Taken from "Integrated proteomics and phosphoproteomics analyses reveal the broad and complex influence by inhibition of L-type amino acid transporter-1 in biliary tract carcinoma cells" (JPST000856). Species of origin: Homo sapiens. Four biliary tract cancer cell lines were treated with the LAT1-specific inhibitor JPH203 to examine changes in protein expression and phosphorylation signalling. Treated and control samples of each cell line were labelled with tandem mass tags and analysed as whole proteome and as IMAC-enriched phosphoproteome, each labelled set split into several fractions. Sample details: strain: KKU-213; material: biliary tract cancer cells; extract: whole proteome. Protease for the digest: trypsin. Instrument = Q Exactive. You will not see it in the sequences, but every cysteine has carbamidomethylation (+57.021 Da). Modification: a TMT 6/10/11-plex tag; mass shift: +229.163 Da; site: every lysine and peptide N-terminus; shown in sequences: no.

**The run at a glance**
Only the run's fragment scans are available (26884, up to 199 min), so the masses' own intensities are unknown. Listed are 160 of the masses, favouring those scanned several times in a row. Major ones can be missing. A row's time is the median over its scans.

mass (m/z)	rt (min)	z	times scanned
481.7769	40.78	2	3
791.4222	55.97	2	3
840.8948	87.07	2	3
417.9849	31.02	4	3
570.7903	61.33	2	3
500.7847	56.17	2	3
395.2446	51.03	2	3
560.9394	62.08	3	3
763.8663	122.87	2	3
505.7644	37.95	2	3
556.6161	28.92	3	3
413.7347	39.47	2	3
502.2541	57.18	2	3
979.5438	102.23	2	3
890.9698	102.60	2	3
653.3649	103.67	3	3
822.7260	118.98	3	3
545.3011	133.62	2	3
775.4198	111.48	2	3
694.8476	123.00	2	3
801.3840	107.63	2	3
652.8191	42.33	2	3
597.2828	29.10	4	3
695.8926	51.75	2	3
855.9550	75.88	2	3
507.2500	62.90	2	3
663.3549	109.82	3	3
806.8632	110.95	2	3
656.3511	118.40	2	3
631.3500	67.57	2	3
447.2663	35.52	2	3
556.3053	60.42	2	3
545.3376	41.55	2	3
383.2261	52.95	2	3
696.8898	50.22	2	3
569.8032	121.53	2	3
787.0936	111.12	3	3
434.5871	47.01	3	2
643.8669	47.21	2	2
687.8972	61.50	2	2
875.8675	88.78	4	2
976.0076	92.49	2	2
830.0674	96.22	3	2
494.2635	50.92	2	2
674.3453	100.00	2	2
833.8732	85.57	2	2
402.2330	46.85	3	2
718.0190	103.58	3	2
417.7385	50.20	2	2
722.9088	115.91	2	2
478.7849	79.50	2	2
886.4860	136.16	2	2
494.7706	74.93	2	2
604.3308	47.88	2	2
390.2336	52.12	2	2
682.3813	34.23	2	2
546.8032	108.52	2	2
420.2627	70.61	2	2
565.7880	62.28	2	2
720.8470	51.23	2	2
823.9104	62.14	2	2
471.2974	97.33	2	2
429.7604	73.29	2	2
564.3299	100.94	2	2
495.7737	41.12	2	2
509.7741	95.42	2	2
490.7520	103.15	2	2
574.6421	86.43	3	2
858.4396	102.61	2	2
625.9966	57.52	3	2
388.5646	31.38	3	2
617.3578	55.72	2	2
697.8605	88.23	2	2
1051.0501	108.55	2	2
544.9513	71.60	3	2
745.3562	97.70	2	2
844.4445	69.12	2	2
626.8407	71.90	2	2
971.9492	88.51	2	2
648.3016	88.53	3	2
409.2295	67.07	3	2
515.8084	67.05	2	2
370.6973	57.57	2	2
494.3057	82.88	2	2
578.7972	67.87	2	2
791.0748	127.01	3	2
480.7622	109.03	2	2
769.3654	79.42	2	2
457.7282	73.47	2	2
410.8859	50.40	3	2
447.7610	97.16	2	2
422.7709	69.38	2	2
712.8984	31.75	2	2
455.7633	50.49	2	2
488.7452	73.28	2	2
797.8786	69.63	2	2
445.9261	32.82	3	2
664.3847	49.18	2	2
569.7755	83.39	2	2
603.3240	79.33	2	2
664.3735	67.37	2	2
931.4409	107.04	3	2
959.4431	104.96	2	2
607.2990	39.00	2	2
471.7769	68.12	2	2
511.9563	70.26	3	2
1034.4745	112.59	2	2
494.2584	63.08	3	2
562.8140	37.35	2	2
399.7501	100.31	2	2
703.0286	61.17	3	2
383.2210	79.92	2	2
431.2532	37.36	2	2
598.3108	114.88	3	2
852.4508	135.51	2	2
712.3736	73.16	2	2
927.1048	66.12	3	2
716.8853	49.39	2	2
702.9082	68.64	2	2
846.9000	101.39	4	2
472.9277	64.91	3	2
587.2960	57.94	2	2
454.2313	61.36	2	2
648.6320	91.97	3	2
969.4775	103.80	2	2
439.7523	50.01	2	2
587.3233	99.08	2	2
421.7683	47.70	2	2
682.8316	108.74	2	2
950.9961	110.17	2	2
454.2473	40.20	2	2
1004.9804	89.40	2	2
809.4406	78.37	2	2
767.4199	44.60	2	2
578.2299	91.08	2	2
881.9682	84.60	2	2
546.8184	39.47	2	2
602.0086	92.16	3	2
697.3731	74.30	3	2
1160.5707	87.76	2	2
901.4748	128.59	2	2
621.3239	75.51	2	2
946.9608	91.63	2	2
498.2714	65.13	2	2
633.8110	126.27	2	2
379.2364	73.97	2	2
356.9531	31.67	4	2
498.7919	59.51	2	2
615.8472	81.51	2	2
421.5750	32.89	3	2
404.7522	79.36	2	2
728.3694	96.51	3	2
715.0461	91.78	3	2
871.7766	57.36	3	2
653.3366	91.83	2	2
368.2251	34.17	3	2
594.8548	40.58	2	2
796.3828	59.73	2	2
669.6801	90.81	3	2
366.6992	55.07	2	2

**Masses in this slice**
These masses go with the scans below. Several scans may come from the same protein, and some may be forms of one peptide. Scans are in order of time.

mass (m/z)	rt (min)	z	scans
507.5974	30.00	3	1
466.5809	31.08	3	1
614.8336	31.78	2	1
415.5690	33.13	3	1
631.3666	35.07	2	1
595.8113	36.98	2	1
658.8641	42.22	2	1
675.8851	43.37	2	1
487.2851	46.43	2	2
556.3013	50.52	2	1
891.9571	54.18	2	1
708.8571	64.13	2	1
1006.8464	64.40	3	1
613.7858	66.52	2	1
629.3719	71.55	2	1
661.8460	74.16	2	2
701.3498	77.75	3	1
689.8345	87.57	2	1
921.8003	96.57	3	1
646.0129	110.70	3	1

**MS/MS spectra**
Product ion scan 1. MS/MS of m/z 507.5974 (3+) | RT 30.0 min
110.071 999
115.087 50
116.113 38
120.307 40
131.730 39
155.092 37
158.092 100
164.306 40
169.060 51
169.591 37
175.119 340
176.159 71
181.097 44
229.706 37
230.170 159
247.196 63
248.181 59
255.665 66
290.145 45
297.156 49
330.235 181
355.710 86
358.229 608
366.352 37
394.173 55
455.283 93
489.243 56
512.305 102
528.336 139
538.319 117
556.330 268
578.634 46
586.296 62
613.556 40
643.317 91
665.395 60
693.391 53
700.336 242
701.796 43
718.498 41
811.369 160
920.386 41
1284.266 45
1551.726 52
Best hit: QPTHQGGPAQDR, confident
Identified fragments: 175.119 is y1 | 290.145 is y2 | 489.243 is y4 | 586.296 is y5 | 643.317 is y6 | 700.336 is y7 | 358.229 is b1 | 455.283 is b2 | 556.330 is b3 | 693.391 is b4 | 158.092 is y1-NH3 | 811.369 is y8-NH3 | 538.319 is b3-H2O | 330.235 is a1 | 528.336 is a3 | 665.395 is a4 | 297.156 is PAQ internal | 110.071 is imm(H) | 230.170 is whole tag

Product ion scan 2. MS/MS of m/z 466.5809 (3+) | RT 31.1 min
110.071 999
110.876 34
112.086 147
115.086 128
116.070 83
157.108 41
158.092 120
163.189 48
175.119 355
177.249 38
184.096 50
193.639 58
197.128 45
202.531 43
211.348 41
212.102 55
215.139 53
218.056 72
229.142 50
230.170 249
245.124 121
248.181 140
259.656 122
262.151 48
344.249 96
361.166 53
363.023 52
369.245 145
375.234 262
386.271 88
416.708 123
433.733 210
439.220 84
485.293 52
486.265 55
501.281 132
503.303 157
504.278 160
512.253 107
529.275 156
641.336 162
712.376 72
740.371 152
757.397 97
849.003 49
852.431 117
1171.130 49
Best hit: RCPNHELSR, confident
Identified fragments: 175.119 is y1 | 262.151 is y2 | 375.234 is y3 | 504.278 is y4 | 641.336 is y5 | 852.431 is y7 | 386.271 is b1 | 193.639 is b1(2+) | 757.397 is b4 | 512.253 is b6(2+) | 157.108 is y1-H2O | 158.092 is y1-NH3 | 245.124 is y2-NH3 | 486.265 is y4-H2O | 529.275 is b2-NH3 | 740.371 is b4-NH3 | 439.220 is b5-NH3(2+) | 212.102 is PN internal | 110.071 is imm(H) | 112.086 is imm(R-NH3) | 230.170 is whole tag

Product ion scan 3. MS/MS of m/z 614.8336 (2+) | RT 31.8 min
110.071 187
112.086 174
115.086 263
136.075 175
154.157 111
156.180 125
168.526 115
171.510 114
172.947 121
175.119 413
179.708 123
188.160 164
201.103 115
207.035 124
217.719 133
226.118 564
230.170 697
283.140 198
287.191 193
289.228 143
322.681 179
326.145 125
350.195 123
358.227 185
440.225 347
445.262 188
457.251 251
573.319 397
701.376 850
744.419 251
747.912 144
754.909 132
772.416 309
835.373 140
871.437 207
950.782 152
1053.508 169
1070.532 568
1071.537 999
Best hit: GASQAGAPQGR, confident
Identified fragments: 175.119 is y1 | 457.251 is y4 | 871.437 is y9 | 287.191 is b1 | 358.227 is b2 | 445.262 is b3 | 573.319 is b4 | 701.376 is b6 | 772.416 is b7 | 440.225 is y4-NH3 | 744.419 is a7 | 226.118 is GAP internal | 283.140 is PQG internal | 112.086 is imm(R-NH3) | 230.170 is whole tag

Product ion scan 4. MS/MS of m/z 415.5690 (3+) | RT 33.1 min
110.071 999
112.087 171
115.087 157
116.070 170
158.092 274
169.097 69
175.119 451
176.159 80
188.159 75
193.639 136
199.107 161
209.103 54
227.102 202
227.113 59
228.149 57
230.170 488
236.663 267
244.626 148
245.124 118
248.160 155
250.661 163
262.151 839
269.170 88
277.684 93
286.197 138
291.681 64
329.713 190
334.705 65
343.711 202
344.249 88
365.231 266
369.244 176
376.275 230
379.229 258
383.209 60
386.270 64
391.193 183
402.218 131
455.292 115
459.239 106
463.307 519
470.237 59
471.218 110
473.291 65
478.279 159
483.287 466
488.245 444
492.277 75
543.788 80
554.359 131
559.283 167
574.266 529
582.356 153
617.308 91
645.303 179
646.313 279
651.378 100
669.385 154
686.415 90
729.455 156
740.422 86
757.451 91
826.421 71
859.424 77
Best hit: RNVSAPESR, confident
Identified fragments: 175.119 is y1 | 262.151 is y2 | 391.193 is y3 | 488.245 is y4 | 244.626 is y4(2+) | 559.283 is y5 | 646.313 is y6 | 859.424 is y8 | 386.270 is b1 | 193.639 is b1(2+) | 250.661 is b2(2+) | 686.415 is b4 | 343.711 is b4(2+) | 757.451 is b5 | 379.229 is b5(2+) | 492.277 is b7(2+) | 158.092 is y1-NH3 | 245.124 is y2-NH3 | 470.237 is y4-H2O | 471.218 is y4-NH3 | 483.287 is b2-NH3 | 582.356 is b3-NH3 | 291.681 is b3-NH3(2+) | 669.385 is b4-NH3 | 334.705 is b4-H2O(2+) | 740.422 is b5-NH3 | 729.455 is a5 | 169.097 is AP internal | 199.107 is PE-CO internal | 227.102 is PE internal | 112.087 is imm(R-NH3) | 230.170 is whole tag

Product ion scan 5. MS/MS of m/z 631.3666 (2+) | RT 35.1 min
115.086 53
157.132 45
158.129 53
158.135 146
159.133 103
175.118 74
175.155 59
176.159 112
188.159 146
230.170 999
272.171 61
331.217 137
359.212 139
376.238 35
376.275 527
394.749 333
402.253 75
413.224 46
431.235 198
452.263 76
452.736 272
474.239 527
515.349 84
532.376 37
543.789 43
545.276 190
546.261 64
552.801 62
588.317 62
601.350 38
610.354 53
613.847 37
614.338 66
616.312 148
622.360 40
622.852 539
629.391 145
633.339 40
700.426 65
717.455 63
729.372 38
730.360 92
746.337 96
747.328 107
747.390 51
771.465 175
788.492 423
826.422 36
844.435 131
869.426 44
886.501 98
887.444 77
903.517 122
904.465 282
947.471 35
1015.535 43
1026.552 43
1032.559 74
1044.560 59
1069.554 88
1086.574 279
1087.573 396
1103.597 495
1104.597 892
Best hit: EDAANRK, confident
Identified fragments: 376.275 is y1 | 532.376 is y2 | 717.455 is y4 | 788.492 is y5 | 394.749 is y5(2+) | 903.517 is y6 | 452.263 is y6(2+) | 359.212 is b1 | 474.239 is b2 | 545.276 is b3 | 616.312 is b4 | 730.360 is b5 | 515.349 is y2-NH3 | 629.391 is y3-NH3 | 700.426 is y4-NH3 | 771.465 is y5-NH3 | 886.501 is y6-NH3 | 869.426 is b6-NH3 | 331.217 is a1 | 588.317 is a4 | 622.360 is precursor-H2O(2+) | 622.852 is precursor-NH3(2+) | 413.224 is AANR internal | 230.170 is whole tag

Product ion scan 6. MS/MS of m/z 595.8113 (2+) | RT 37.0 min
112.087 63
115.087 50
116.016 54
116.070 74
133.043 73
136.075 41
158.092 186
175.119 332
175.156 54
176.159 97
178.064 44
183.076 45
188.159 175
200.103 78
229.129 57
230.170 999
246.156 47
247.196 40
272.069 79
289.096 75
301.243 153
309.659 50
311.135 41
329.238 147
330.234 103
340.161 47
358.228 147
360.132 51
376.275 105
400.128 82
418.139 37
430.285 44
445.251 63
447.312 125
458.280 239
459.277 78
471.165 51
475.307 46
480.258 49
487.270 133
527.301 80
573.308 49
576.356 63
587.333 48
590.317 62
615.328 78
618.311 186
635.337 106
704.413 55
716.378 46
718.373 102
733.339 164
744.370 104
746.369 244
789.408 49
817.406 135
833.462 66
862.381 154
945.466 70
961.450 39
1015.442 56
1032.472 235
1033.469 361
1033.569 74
Best hit: VECQAQAR, confident
Identified fragments: 175.119 is y1 | 246.156 is y2 | 445.251 is y4 | 573.308 is y5 | 733.339 is y6 | 862.381 is y7 | 329.238 is b1 | 458.280 is b2 | 618.311 is b3 | 746.369 is b4 | 817.406 is b5 | 945.466 is b6 | 158.092 is y1-NH3 | 229.129 is y2-NH3 | 301.243 is a1 | 430.285 is a2 | 590.317 is a3 | 718.373 is a4 | 789.408 is a5 | 360.132 is CQA internal | 400.128 is ECQ-H2O internal | 418.139 is ECQ internal | 112.087 is imm(R-NH3) | 133.043 is imm(C(cam)) | 230.170 is whole tag

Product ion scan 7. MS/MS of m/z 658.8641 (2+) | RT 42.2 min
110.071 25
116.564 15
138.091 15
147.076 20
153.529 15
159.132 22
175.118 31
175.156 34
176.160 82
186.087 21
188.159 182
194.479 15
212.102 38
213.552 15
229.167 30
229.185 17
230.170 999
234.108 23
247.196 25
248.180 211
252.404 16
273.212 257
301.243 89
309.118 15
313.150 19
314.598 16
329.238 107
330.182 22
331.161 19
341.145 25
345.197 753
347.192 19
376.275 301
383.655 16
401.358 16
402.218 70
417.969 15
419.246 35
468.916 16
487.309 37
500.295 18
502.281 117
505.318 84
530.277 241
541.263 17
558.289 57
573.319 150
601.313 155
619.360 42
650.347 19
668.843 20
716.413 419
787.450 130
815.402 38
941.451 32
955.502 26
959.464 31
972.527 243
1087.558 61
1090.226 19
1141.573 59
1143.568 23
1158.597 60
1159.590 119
Best hit: N(deam)GQAPNEK, confident
Identified fragments: 376.275 is y1 | 505.318 is y2 | 619.360 is y3 | 716.413 is y4 | 787.450 is y5 | 972.527 is y7 | 345.197 is b1 | 402.218 is b2 | 530.277 is b3 | 601.313 is b4 | 941.451 is b7 | 487.309 is y2-H2O | 955.502 is y7-NH3 | 502.281 is a3 | 573.319 is a4 | 650.347 is precursor-NH3(2+) | 186.087 is GQ internal | 212.102 is PN internal | 341.145 is PNE internal | 230.170 is whole tag

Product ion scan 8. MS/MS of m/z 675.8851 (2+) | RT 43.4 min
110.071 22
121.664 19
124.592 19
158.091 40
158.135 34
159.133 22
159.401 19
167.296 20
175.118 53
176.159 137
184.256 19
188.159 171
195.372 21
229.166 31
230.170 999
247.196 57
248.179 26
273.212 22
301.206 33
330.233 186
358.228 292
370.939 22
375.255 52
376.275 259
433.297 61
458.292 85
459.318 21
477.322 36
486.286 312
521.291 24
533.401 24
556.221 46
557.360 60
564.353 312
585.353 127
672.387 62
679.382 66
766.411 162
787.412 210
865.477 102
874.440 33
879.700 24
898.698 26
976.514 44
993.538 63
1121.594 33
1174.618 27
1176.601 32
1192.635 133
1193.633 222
Best hit: QQVSDSTK, confident
Identified fragments: 376.275 is y1 | 477.322 is y2 | 564.353 is y3 | 679.382 is y4 | 766.411 is y5 | 865.477 is y6 | 993.538 is y7 | 358.228 is b1 | 486.286 is b2 | 585.353 is b3 | 672.387 is b4 | 787.412 is b5 | 874.440 is b6 | 976.514 is y7-NH3 | 330.233 is a1 | 458.292 is a2 | 557.360 is a3 | 230.170 is whole tag

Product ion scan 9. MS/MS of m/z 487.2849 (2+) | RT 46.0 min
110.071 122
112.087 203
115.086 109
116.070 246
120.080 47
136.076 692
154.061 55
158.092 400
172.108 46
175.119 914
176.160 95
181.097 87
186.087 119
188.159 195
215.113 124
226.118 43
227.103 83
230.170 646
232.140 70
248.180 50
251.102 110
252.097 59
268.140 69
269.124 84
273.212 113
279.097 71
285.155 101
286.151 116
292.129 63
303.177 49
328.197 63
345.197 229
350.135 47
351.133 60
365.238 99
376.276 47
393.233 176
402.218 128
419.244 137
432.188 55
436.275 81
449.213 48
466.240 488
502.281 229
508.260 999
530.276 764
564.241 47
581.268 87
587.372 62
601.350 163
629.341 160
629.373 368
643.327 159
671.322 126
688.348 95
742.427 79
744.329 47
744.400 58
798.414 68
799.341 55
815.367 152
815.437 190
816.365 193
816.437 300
Best hit: DGQVLGR, confident
Identified fragments: 175.119 is y1 | 232.140 is y2 | 629.373 is y6 | 345.197 is b1 | 402.218 is b2 | 530.276 is b3 | 629.341 is b4 | 742.427 is b5 | 158.092 is y1-NH3 | 215.113 is y2-NH3 | 328.197 is y3-NH3 | 502.281 is a3 | 601.350 is a4 | 285.155 is GQV internal | 112.087 is imm(R-NH3) | 230.170 is whole tag

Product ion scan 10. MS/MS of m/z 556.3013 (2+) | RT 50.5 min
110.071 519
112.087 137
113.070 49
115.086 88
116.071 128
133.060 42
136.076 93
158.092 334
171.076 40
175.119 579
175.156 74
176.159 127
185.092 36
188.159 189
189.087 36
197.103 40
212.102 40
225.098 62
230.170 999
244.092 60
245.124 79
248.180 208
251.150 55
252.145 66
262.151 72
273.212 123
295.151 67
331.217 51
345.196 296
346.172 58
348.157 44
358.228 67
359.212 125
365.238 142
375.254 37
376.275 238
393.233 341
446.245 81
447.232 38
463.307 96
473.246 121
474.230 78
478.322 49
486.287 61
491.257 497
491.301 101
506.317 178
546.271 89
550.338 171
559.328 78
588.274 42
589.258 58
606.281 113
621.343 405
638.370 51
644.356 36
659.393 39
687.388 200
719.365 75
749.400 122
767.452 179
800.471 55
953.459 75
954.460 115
Best hit: YLN(deam)QTSR, confident
Identified fragments: 175.119 is y1 | 262.151 is y2 | 491.257 is y4 | 606.281 is y5 | 719.365 is y6 | 393.233 is b1 | 506.317 is b2 | 621.343 is b3 | 749.400 is b4 | 158.092 is y1-NH3 | 245.124 is y2-NH3 | 346.172 is y3-NH3 | 473.246 is y4-H2O | 474.230 is y4-NH3 | 588.274 is y5-H2O | 589.258 is y5-NH3 | 365.238 is a1 | 478.322 is a2 | 112.087 is imm(R-NH3) | 136.076 is imm(Y) | 230.170 is whole tag

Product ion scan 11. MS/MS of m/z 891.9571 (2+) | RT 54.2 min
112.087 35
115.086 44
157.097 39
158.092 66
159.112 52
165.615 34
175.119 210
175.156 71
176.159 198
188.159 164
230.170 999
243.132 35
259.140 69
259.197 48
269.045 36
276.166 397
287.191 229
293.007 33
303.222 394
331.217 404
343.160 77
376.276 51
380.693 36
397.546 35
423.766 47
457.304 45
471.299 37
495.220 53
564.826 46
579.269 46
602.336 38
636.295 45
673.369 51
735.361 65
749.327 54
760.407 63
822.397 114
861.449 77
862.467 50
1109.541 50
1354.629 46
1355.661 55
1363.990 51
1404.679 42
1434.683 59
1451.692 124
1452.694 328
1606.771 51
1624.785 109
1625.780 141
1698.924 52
Best hit: TPSSASTVSVGSSETR with an M+1 precursor, confident
Identified fragments: 175.119 is y1 | 276.166 is y2 | 579.269 is y5 | 636.295 is y6 | 735.361 is y7 | 822.397 is y8 | 1109.541 is y11 | 1354.629 is y14 | 1451.692 is y15 | 331.217 is b1 | 602.336 is b4 | 673.369 is b5 | 760.407 is b6 | 861.449 is b7 | 158.092 is y1-NH3 | 259.140 is y2-NH3 | 1434.683 is y15-NH3 | 303.222 is a1 | 157.097 is VG internal | 343.160 is PSSA internal | 112.087 is imm(R-NH3) | 230.170 is whole tag | 1452.694 is y15 iso1

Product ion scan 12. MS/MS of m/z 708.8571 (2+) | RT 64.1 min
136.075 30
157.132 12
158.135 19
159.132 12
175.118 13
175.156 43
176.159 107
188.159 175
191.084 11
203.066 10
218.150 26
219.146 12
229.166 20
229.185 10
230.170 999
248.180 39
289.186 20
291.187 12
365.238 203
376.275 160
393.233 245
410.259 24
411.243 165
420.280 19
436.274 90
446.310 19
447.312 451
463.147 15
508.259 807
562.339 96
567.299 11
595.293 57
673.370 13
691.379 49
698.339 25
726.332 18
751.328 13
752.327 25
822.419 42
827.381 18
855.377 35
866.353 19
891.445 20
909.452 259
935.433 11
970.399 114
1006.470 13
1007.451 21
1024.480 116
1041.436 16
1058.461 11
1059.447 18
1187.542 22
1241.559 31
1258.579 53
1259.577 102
Best hit: YN(deam)SMEDAK, confident
Identified fragments: 376.275 is y1 | 447.312 is y2 | 562.339 is y3 | 691.379 is y4 | 822.419 is y5 | 909.452 is y6 | 1024.480 is y7 | 393.233 is b1 | 508.259 is b2 | 595.293 is b3 | 726.332 is b4 | 855.377 is b5 | 970.399 is b6 | 1041.436 is b7 | 673.370 is y4-H2O | 891.445 is y6-H2O | 1006.470 is y7-H2O | 1007.451 is y7-NH3 | 365.238 is a1 | 567.299 is a3 | 698.339 is a4 | 827.381 is a5 | 203.066 is N(deam)S internal | 463.147 is N(deam)SME internal | 136.075 is imm(Y) | 230.170 is whole tag

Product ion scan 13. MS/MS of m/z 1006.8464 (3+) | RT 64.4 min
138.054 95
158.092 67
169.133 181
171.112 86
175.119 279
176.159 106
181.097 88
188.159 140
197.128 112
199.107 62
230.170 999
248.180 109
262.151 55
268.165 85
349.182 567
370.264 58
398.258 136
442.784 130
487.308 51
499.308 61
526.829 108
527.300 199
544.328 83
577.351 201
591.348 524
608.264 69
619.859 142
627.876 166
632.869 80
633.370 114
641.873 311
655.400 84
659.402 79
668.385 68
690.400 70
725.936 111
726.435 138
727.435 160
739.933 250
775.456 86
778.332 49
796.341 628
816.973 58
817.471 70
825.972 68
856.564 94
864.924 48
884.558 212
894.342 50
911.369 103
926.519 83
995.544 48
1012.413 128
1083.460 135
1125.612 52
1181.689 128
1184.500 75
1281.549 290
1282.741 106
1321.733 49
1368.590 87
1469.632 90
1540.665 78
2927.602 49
Best hit: PAEKPAETPVATSPTATDSTSGDSSR, confident
Identified fragments: 175.119 is y1 | 262.151 is y2 | 349.182 is y3 | 608.264 is y6 | 796.341 is y8 | 911.369 is y9 | 1012.413 is y10 | 1083.460 is y11 | 1184.500 is y12 | 1281.549 is y13 | 1368.590 is y14 | 1469.632 is y15 | 1540.665 is y16 | 398.258 is b2 | 527.300 is b3 | 884.558 is b4 | 442.784 is b4(2+) | 526.829 is b6(2+) | 1181.689 is b7 | 591.348 is b7(2+) | 1282.741 is b8 | 641.873 is b8(2+) | 690.400 is b9(2+) | 739.933 is b10(2+) | 775.456 is b11(2+) | 825.972 is b12(2+) | 158.092 is y1-NH3 | 778.332 is y8-H2O | 894.342 is y9-NH3 | 632.869 is b8-H2O(2+) | 816.973 is b12-H2O(2+) | 817.471 is b12-NH3(2+) | 995.544 is b16-NH3(2+) | 370.264 is a2 | 499.308 is a3 | 856.564 is a4 | 169.133 is PV-CO internal | 171.112 is VA internal | 181.097 is TP-H2O internal | 197.128 is PV internal | 199.107 is TP internal | 268.165 is PVA internal | 487.308 is EK internal | 655.400 is AEKP internal | 230.170 is whole tag | 633.370 is b8-H2O(2+) iso1

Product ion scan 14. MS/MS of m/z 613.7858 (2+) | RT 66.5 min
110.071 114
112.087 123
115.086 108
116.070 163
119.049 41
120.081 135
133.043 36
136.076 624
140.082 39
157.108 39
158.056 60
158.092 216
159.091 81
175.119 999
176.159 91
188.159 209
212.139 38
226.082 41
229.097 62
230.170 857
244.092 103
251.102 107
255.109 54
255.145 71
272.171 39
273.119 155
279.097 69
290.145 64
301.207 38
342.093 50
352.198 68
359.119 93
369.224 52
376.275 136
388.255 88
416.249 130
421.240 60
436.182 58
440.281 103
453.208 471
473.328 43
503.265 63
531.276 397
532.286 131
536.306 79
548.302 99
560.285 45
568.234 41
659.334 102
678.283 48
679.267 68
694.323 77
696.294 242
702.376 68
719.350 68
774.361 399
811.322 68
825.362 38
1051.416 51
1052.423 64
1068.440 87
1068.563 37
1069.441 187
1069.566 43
Best hit: WDQDYDR, confident
Identified fragments: 175.119 is y1 | 290.145 is y2 | 453.208 is y3 | 568.234 is y4 | 696.294 is y5 | 811.322 is y6 | 416.249 is b1 | 531.276 is b2 | 659.334 is b3 | 774.361 is b4 | 157.108 is y1-H2O | 158.092 is y1-NH3 | 273.119 is y2-NH3 | 436.182 is y3-NH3 | 678.283 is y5-H2O | 679.267 is y5-NH3 | 388.255 is a1 | 244.092 is DQ internal | 251.102 is DY-CO internal | 279.097 is DY internal | 359.119 is DQD internal | 112.087 is imm(R-NH3) | 136.076 is imm(Y) | 159.091 is imm(W) | 230.170 is whole tag

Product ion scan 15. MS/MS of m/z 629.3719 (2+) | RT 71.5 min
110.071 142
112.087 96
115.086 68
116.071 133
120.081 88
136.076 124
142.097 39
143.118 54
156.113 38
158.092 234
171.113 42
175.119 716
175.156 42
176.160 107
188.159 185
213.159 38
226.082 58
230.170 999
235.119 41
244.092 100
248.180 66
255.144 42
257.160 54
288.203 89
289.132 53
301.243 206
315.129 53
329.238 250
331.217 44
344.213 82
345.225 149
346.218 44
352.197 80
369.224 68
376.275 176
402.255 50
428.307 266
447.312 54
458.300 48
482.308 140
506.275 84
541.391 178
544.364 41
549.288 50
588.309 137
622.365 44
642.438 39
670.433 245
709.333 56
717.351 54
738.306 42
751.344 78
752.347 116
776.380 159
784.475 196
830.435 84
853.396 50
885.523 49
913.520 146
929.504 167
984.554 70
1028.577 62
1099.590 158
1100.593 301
Best hit: VVLENEAVR, confident
Identified fragments: 175.119 is y1 | 345.225 is y3 | 588.309 is y5 | 717.351 is y6 | 830.435 is y7 | 929.504 is y8 | 329.238 is b1 | 428.307 is b2 | 541.391 is b3 | 670.433 is b4 | 784.475 is b5 | 913.520 is b6 | 984.554 is b7 | 158.092 is y1-NH3 | 257.160 is y2-NH3 | 301.243 is a1 | 642.438 is a4 | 885.523 is a6 | 315.129 is NEA internal | 112.087 is imm(R-NH3) | 230.170 is whole tag

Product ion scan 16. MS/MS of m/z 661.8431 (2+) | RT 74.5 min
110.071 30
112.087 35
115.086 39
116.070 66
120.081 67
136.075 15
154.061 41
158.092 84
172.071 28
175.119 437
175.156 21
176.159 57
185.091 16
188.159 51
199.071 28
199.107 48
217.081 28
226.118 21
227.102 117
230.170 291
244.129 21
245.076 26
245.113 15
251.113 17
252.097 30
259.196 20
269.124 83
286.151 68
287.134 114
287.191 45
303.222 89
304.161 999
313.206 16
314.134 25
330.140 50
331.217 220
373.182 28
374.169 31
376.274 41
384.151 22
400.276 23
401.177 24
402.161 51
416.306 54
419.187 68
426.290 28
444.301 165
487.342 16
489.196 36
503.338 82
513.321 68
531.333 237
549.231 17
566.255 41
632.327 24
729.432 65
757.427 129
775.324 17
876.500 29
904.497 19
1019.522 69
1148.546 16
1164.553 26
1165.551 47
Best hit: TLSPEFN(deam)ER, confident
Identified fragments: 175.119 is y1 | 304.161 is y2 | 419.187 is y3 | 566.255 is y4 | 331.217 is b1 | 444.301 is b2 | 531.333 is b3 | 757.427 is b5 | 904.497 is b6 | 1019.522 is b7 | 158.092 is y1-NH3 | 286.151 is y2-H2O | 287.134 is y2-NH3 | 401.177 is y3-H2O | 402.161 is y3-NH3 | 549.231 is y4-NH3 | 775.324 is y6-NH3 | 426.290 is b2-H2O | 513.321 is b3-H2O | 303.222 is a1 | 416.306 is a2 | 503.338 is a3 | 729.432 is a5 | 876.500 is a6 | 185.091 is SP internal | 199.107 is PE-CO internal | 217.081 is N(deam)E-CO internal | 227.102 is PE internal | 245.076 is N(deam)E internal | 314.134 is SPE internal | 374.169 is PEF internal | 489.196 is PEFN(deam) internal | 112.087 is imm(R-NH3) | 120.081 is imm(F) | 230.170 is whole tag

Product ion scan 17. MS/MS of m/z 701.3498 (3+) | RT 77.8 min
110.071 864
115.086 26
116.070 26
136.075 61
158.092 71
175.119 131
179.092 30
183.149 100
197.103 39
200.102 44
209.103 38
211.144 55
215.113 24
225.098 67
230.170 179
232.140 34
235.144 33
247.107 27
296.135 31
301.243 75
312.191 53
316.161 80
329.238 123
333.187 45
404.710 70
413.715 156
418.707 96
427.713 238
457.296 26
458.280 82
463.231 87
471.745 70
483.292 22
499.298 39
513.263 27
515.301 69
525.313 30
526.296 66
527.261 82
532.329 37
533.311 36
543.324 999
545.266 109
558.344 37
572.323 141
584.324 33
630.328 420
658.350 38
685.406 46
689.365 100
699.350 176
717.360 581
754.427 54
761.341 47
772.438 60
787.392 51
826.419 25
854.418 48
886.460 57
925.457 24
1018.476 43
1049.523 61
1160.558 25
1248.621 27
Best hit: VEGN(deam)SHAQYVEDPITGR, confident
Identified fragments: 175.119 is y1 | 232.140 is y2 | 333.187 is y3 | 543.324 is y5 | 658.350 is y6 | 787.392 is y7 | 886.460 is y8 | 1049.523 is y9 | 1248.621 is y11 | 329.238 is b1 | 458.280 is b2 | 515.301 is b3 | 630.328 is b4 | 717.360 is b5 | 854.418 is b6 | 427.713 is b6(2+) | 925.457 is b7 | 463.231 is b7(2+) | 527.261 is b8(2+) | 158.092 is y1-NH3 | 215.113 is y2-NH3 | 316.161 is y3-NH3 | 525.313 is y5-H2O | 526.296 is y5-NH3 | 1160.558 is y10-NH3 | 699.350 is b5-H2O | 418.707 is b6-H2O(2+) | 301.243 is a1 | 689.365 is a5 | 826.419 is a6 | 183.149 is PI-CO internal | 197.103 is SH-CO internal | 200.102 is AQ internal | 209.103 is HA internal | 211.144 is PI internal | 225.098 is SH internal | 296.135 is SHA internal | 312.191 is PIT internal | 110.071 is imm(H) | 136.075 is imm(Y) | 230.170 is whole tag

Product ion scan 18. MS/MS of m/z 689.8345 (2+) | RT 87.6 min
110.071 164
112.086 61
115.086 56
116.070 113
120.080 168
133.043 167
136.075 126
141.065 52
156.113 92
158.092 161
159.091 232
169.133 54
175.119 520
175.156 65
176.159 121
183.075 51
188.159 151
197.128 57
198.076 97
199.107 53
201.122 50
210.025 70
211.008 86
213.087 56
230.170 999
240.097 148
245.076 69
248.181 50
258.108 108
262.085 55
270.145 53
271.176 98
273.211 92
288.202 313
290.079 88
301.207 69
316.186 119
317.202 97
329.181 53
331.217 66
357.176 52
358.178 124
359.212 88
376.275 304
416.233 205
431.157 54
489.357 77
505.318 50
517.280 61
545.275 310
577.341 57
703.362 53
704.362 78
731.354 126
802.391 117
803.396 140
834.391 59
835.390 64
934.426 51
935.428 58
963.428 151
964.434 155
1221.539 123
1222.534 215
Best hit: ADEWACELR, confident
Identified fragments: 175.119 is y1 | 288.202 is y2 | 834.391 is y6 | 963.428 is y7 | 301.207 is b1 | 416.233 is b2 | 545.275 is b3 | 731.354 is b4 | 802.391 is b5 | 158.092 is y1-NH3 | 271.176 is y2-NH3 | 273.211 is a1 | 517.280 is a3 | 703.362 is a4 | 431.157 is DEW internal | 112.086 is imm(R-NH3) | 133.043 is imm(C(cam)) | 159.091 is imm(W) | 230.170 is whole tag | 964.434 is y7 iso1

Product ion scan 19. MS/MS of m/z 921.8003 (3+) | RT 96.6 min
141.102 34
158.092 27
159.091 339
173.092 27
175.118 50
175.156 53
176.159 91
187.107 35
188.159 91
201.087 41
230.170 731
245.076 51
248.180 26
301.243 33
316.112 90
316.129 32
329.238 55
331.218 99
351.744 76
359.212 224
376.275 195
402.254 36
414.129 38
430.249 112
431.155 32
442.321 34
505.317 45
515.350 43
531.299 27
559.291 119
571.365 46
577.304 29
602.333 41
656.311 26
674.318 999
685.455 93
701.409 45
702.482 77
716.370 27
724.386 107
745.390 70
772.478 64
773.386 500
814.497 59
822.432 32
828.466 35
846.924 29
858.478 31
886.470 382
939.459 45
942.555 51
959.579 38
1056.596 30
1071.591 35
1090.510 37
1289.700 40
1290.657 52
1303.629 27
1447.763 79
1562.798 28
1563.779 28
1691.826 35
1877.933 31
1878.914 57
Best hit: EAEDVIWEDSASENQEGLRK, confident
Identified fragments: 376.275 is y1 | 702.482 is y4 | 351.744 is y4(2+) | 959.579 is y6 | 1289.700 is y9 | 1447.763 is y11 | 724.386 is y11(2+) | 1562.798 is y12 | 1691.826 is y13 | 939.459 is y14(2+) | 359.212 is b1 | 430.249 is b2 | 559.291 is b3 | 674.318 is b4 | 773.386 is b5 | 886.470 is b6 | 515.350 is y2-NH3 | 685.455 is y4-NH3 | 814.497 is y5-NH3 | 942.555 is y6-NH3 | 1056.596 is y7-NH3 | 656.311 is b4-H2O | 331.218 is a1 | 402.254 is a2 | 531.299 is a3 | 745.390 is a5 | 858.478 is a6 | 173.092 is AE-CO internal | 201.087 is AE internal | 245.076 is ED internal | 316.112 is AED internal | 316.129 is WE internal | 431.155 is WED internal | 159.091 is imm(W) | 230.170 is whole tag

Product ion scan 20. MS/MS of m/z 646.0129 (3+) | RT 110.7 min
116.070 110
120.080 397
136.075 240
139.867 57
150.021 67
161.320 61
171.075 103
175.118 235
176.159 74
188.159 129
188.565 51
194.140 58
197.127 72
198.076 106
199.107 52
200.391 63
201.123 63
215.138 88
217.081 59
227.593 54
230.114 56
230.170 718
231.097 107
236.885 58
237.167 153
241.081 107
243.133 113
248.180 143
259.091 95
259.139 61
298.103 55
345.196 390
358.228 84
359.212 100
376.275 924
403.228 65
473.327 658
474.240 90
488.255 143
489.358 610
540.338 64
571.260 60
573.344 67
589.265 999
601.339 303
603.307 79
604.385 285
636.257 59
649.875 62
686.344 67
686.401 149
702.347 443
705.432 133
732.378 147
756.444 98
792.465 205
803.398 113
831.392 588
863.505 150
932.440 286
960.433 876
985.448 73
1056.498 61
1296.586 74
Best hit: N(deam)EDLEEIASTDLK, confident
Identified fragments: 376.275 is y1 | 489.358 is y2 | 604.385 is y3 | 705.432 is y4 | 792.465 is y5 | 863.505 is y6 | 345.196 is b1 | 474.240 is b2 | 589.265 is b3 | 702.347 is b4 | 831.392 is b5 | 960.433 is b6 | 571.260 is b3-H2O | 1056.498 is b7-NH3 | 803.398 is a5 | 932.440 is a6 | 215.138 is LE-CO internal | 217.081 is TD internal | 231.097 is EE-CO internal | 241.081 is EE-H2O internal | 243.133 is LE internal | 259.091 is EE internal | 230.170 is whole tag

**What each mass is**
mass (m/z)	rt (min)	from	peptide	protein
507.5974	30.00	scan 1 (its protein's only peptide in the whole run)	QPTHQGGPAQDR	SKIC2 (rests on one peptide)
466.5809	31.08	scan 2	RCPNHELSR	TP63
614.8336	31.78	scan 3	GASQAGAPQGR	GSN
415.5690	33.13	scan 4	RNVSAPESR	MRPL44
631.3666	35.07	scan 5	EDAANRK	GSN
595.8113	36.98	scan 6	VECQAQAR	SP100
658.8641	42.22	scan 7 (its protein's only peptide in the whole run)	N(deam)GQAPNEK	CFAP298 (rests on one peptide)
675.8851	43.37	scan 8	QQVSDSTK	TP63
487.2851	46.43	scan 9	DGQVLGR	TP63 (or a close relative)
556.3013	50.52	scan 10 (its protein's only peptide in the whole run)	YLN(deam)QTSR	FDFT1 (rests on one peptide)
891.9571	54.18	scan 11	TPSSASTVSVGSSETR with an M+1 precursor	TP63
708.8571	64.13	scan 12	YN(deam)SMEDAK	TXNDC5
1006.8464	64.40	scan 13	PAEKPAETPVATSPTATDSTSGDSSR	RAD23B
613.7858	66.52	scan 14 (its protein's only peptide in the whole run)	WDQDYDR	TWF2 (rests on one peptide)
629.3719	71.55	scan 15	VVLENEAVR	COPG2
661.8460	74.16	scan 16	TLSPEFN(deam)ER	ESYT1
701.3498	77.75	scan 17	VEGN(deam)SHAQYVEDPITGR	TP63
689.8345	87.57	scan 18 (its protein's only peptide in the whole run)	ADEWACELR	P3H4 (rests on one peptide)
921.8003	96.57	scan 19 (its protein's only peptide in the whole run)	EAEDVIWEDSASENQEGLRK	RNASEH2A (rests on one peptide)
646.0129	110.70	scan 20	N(deam)EDLEEIASTDLK	IGBP1

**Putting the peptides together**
- Scans 2, 8, 9, 11 and 17: 5 peptides of Tumor protein 63 (TP63, Q9H3D4). These scans cover residues 243-251, 267-283, 331-337, 362-369 and 619-634 of its 680 residues. 1 of the peptides could also come from a close relative.
- Scans 3 and 5: 2 peptides of Gelsolin (GSN, P06396). These scans cover residues 33-43 and 290-296 of its 782 residues.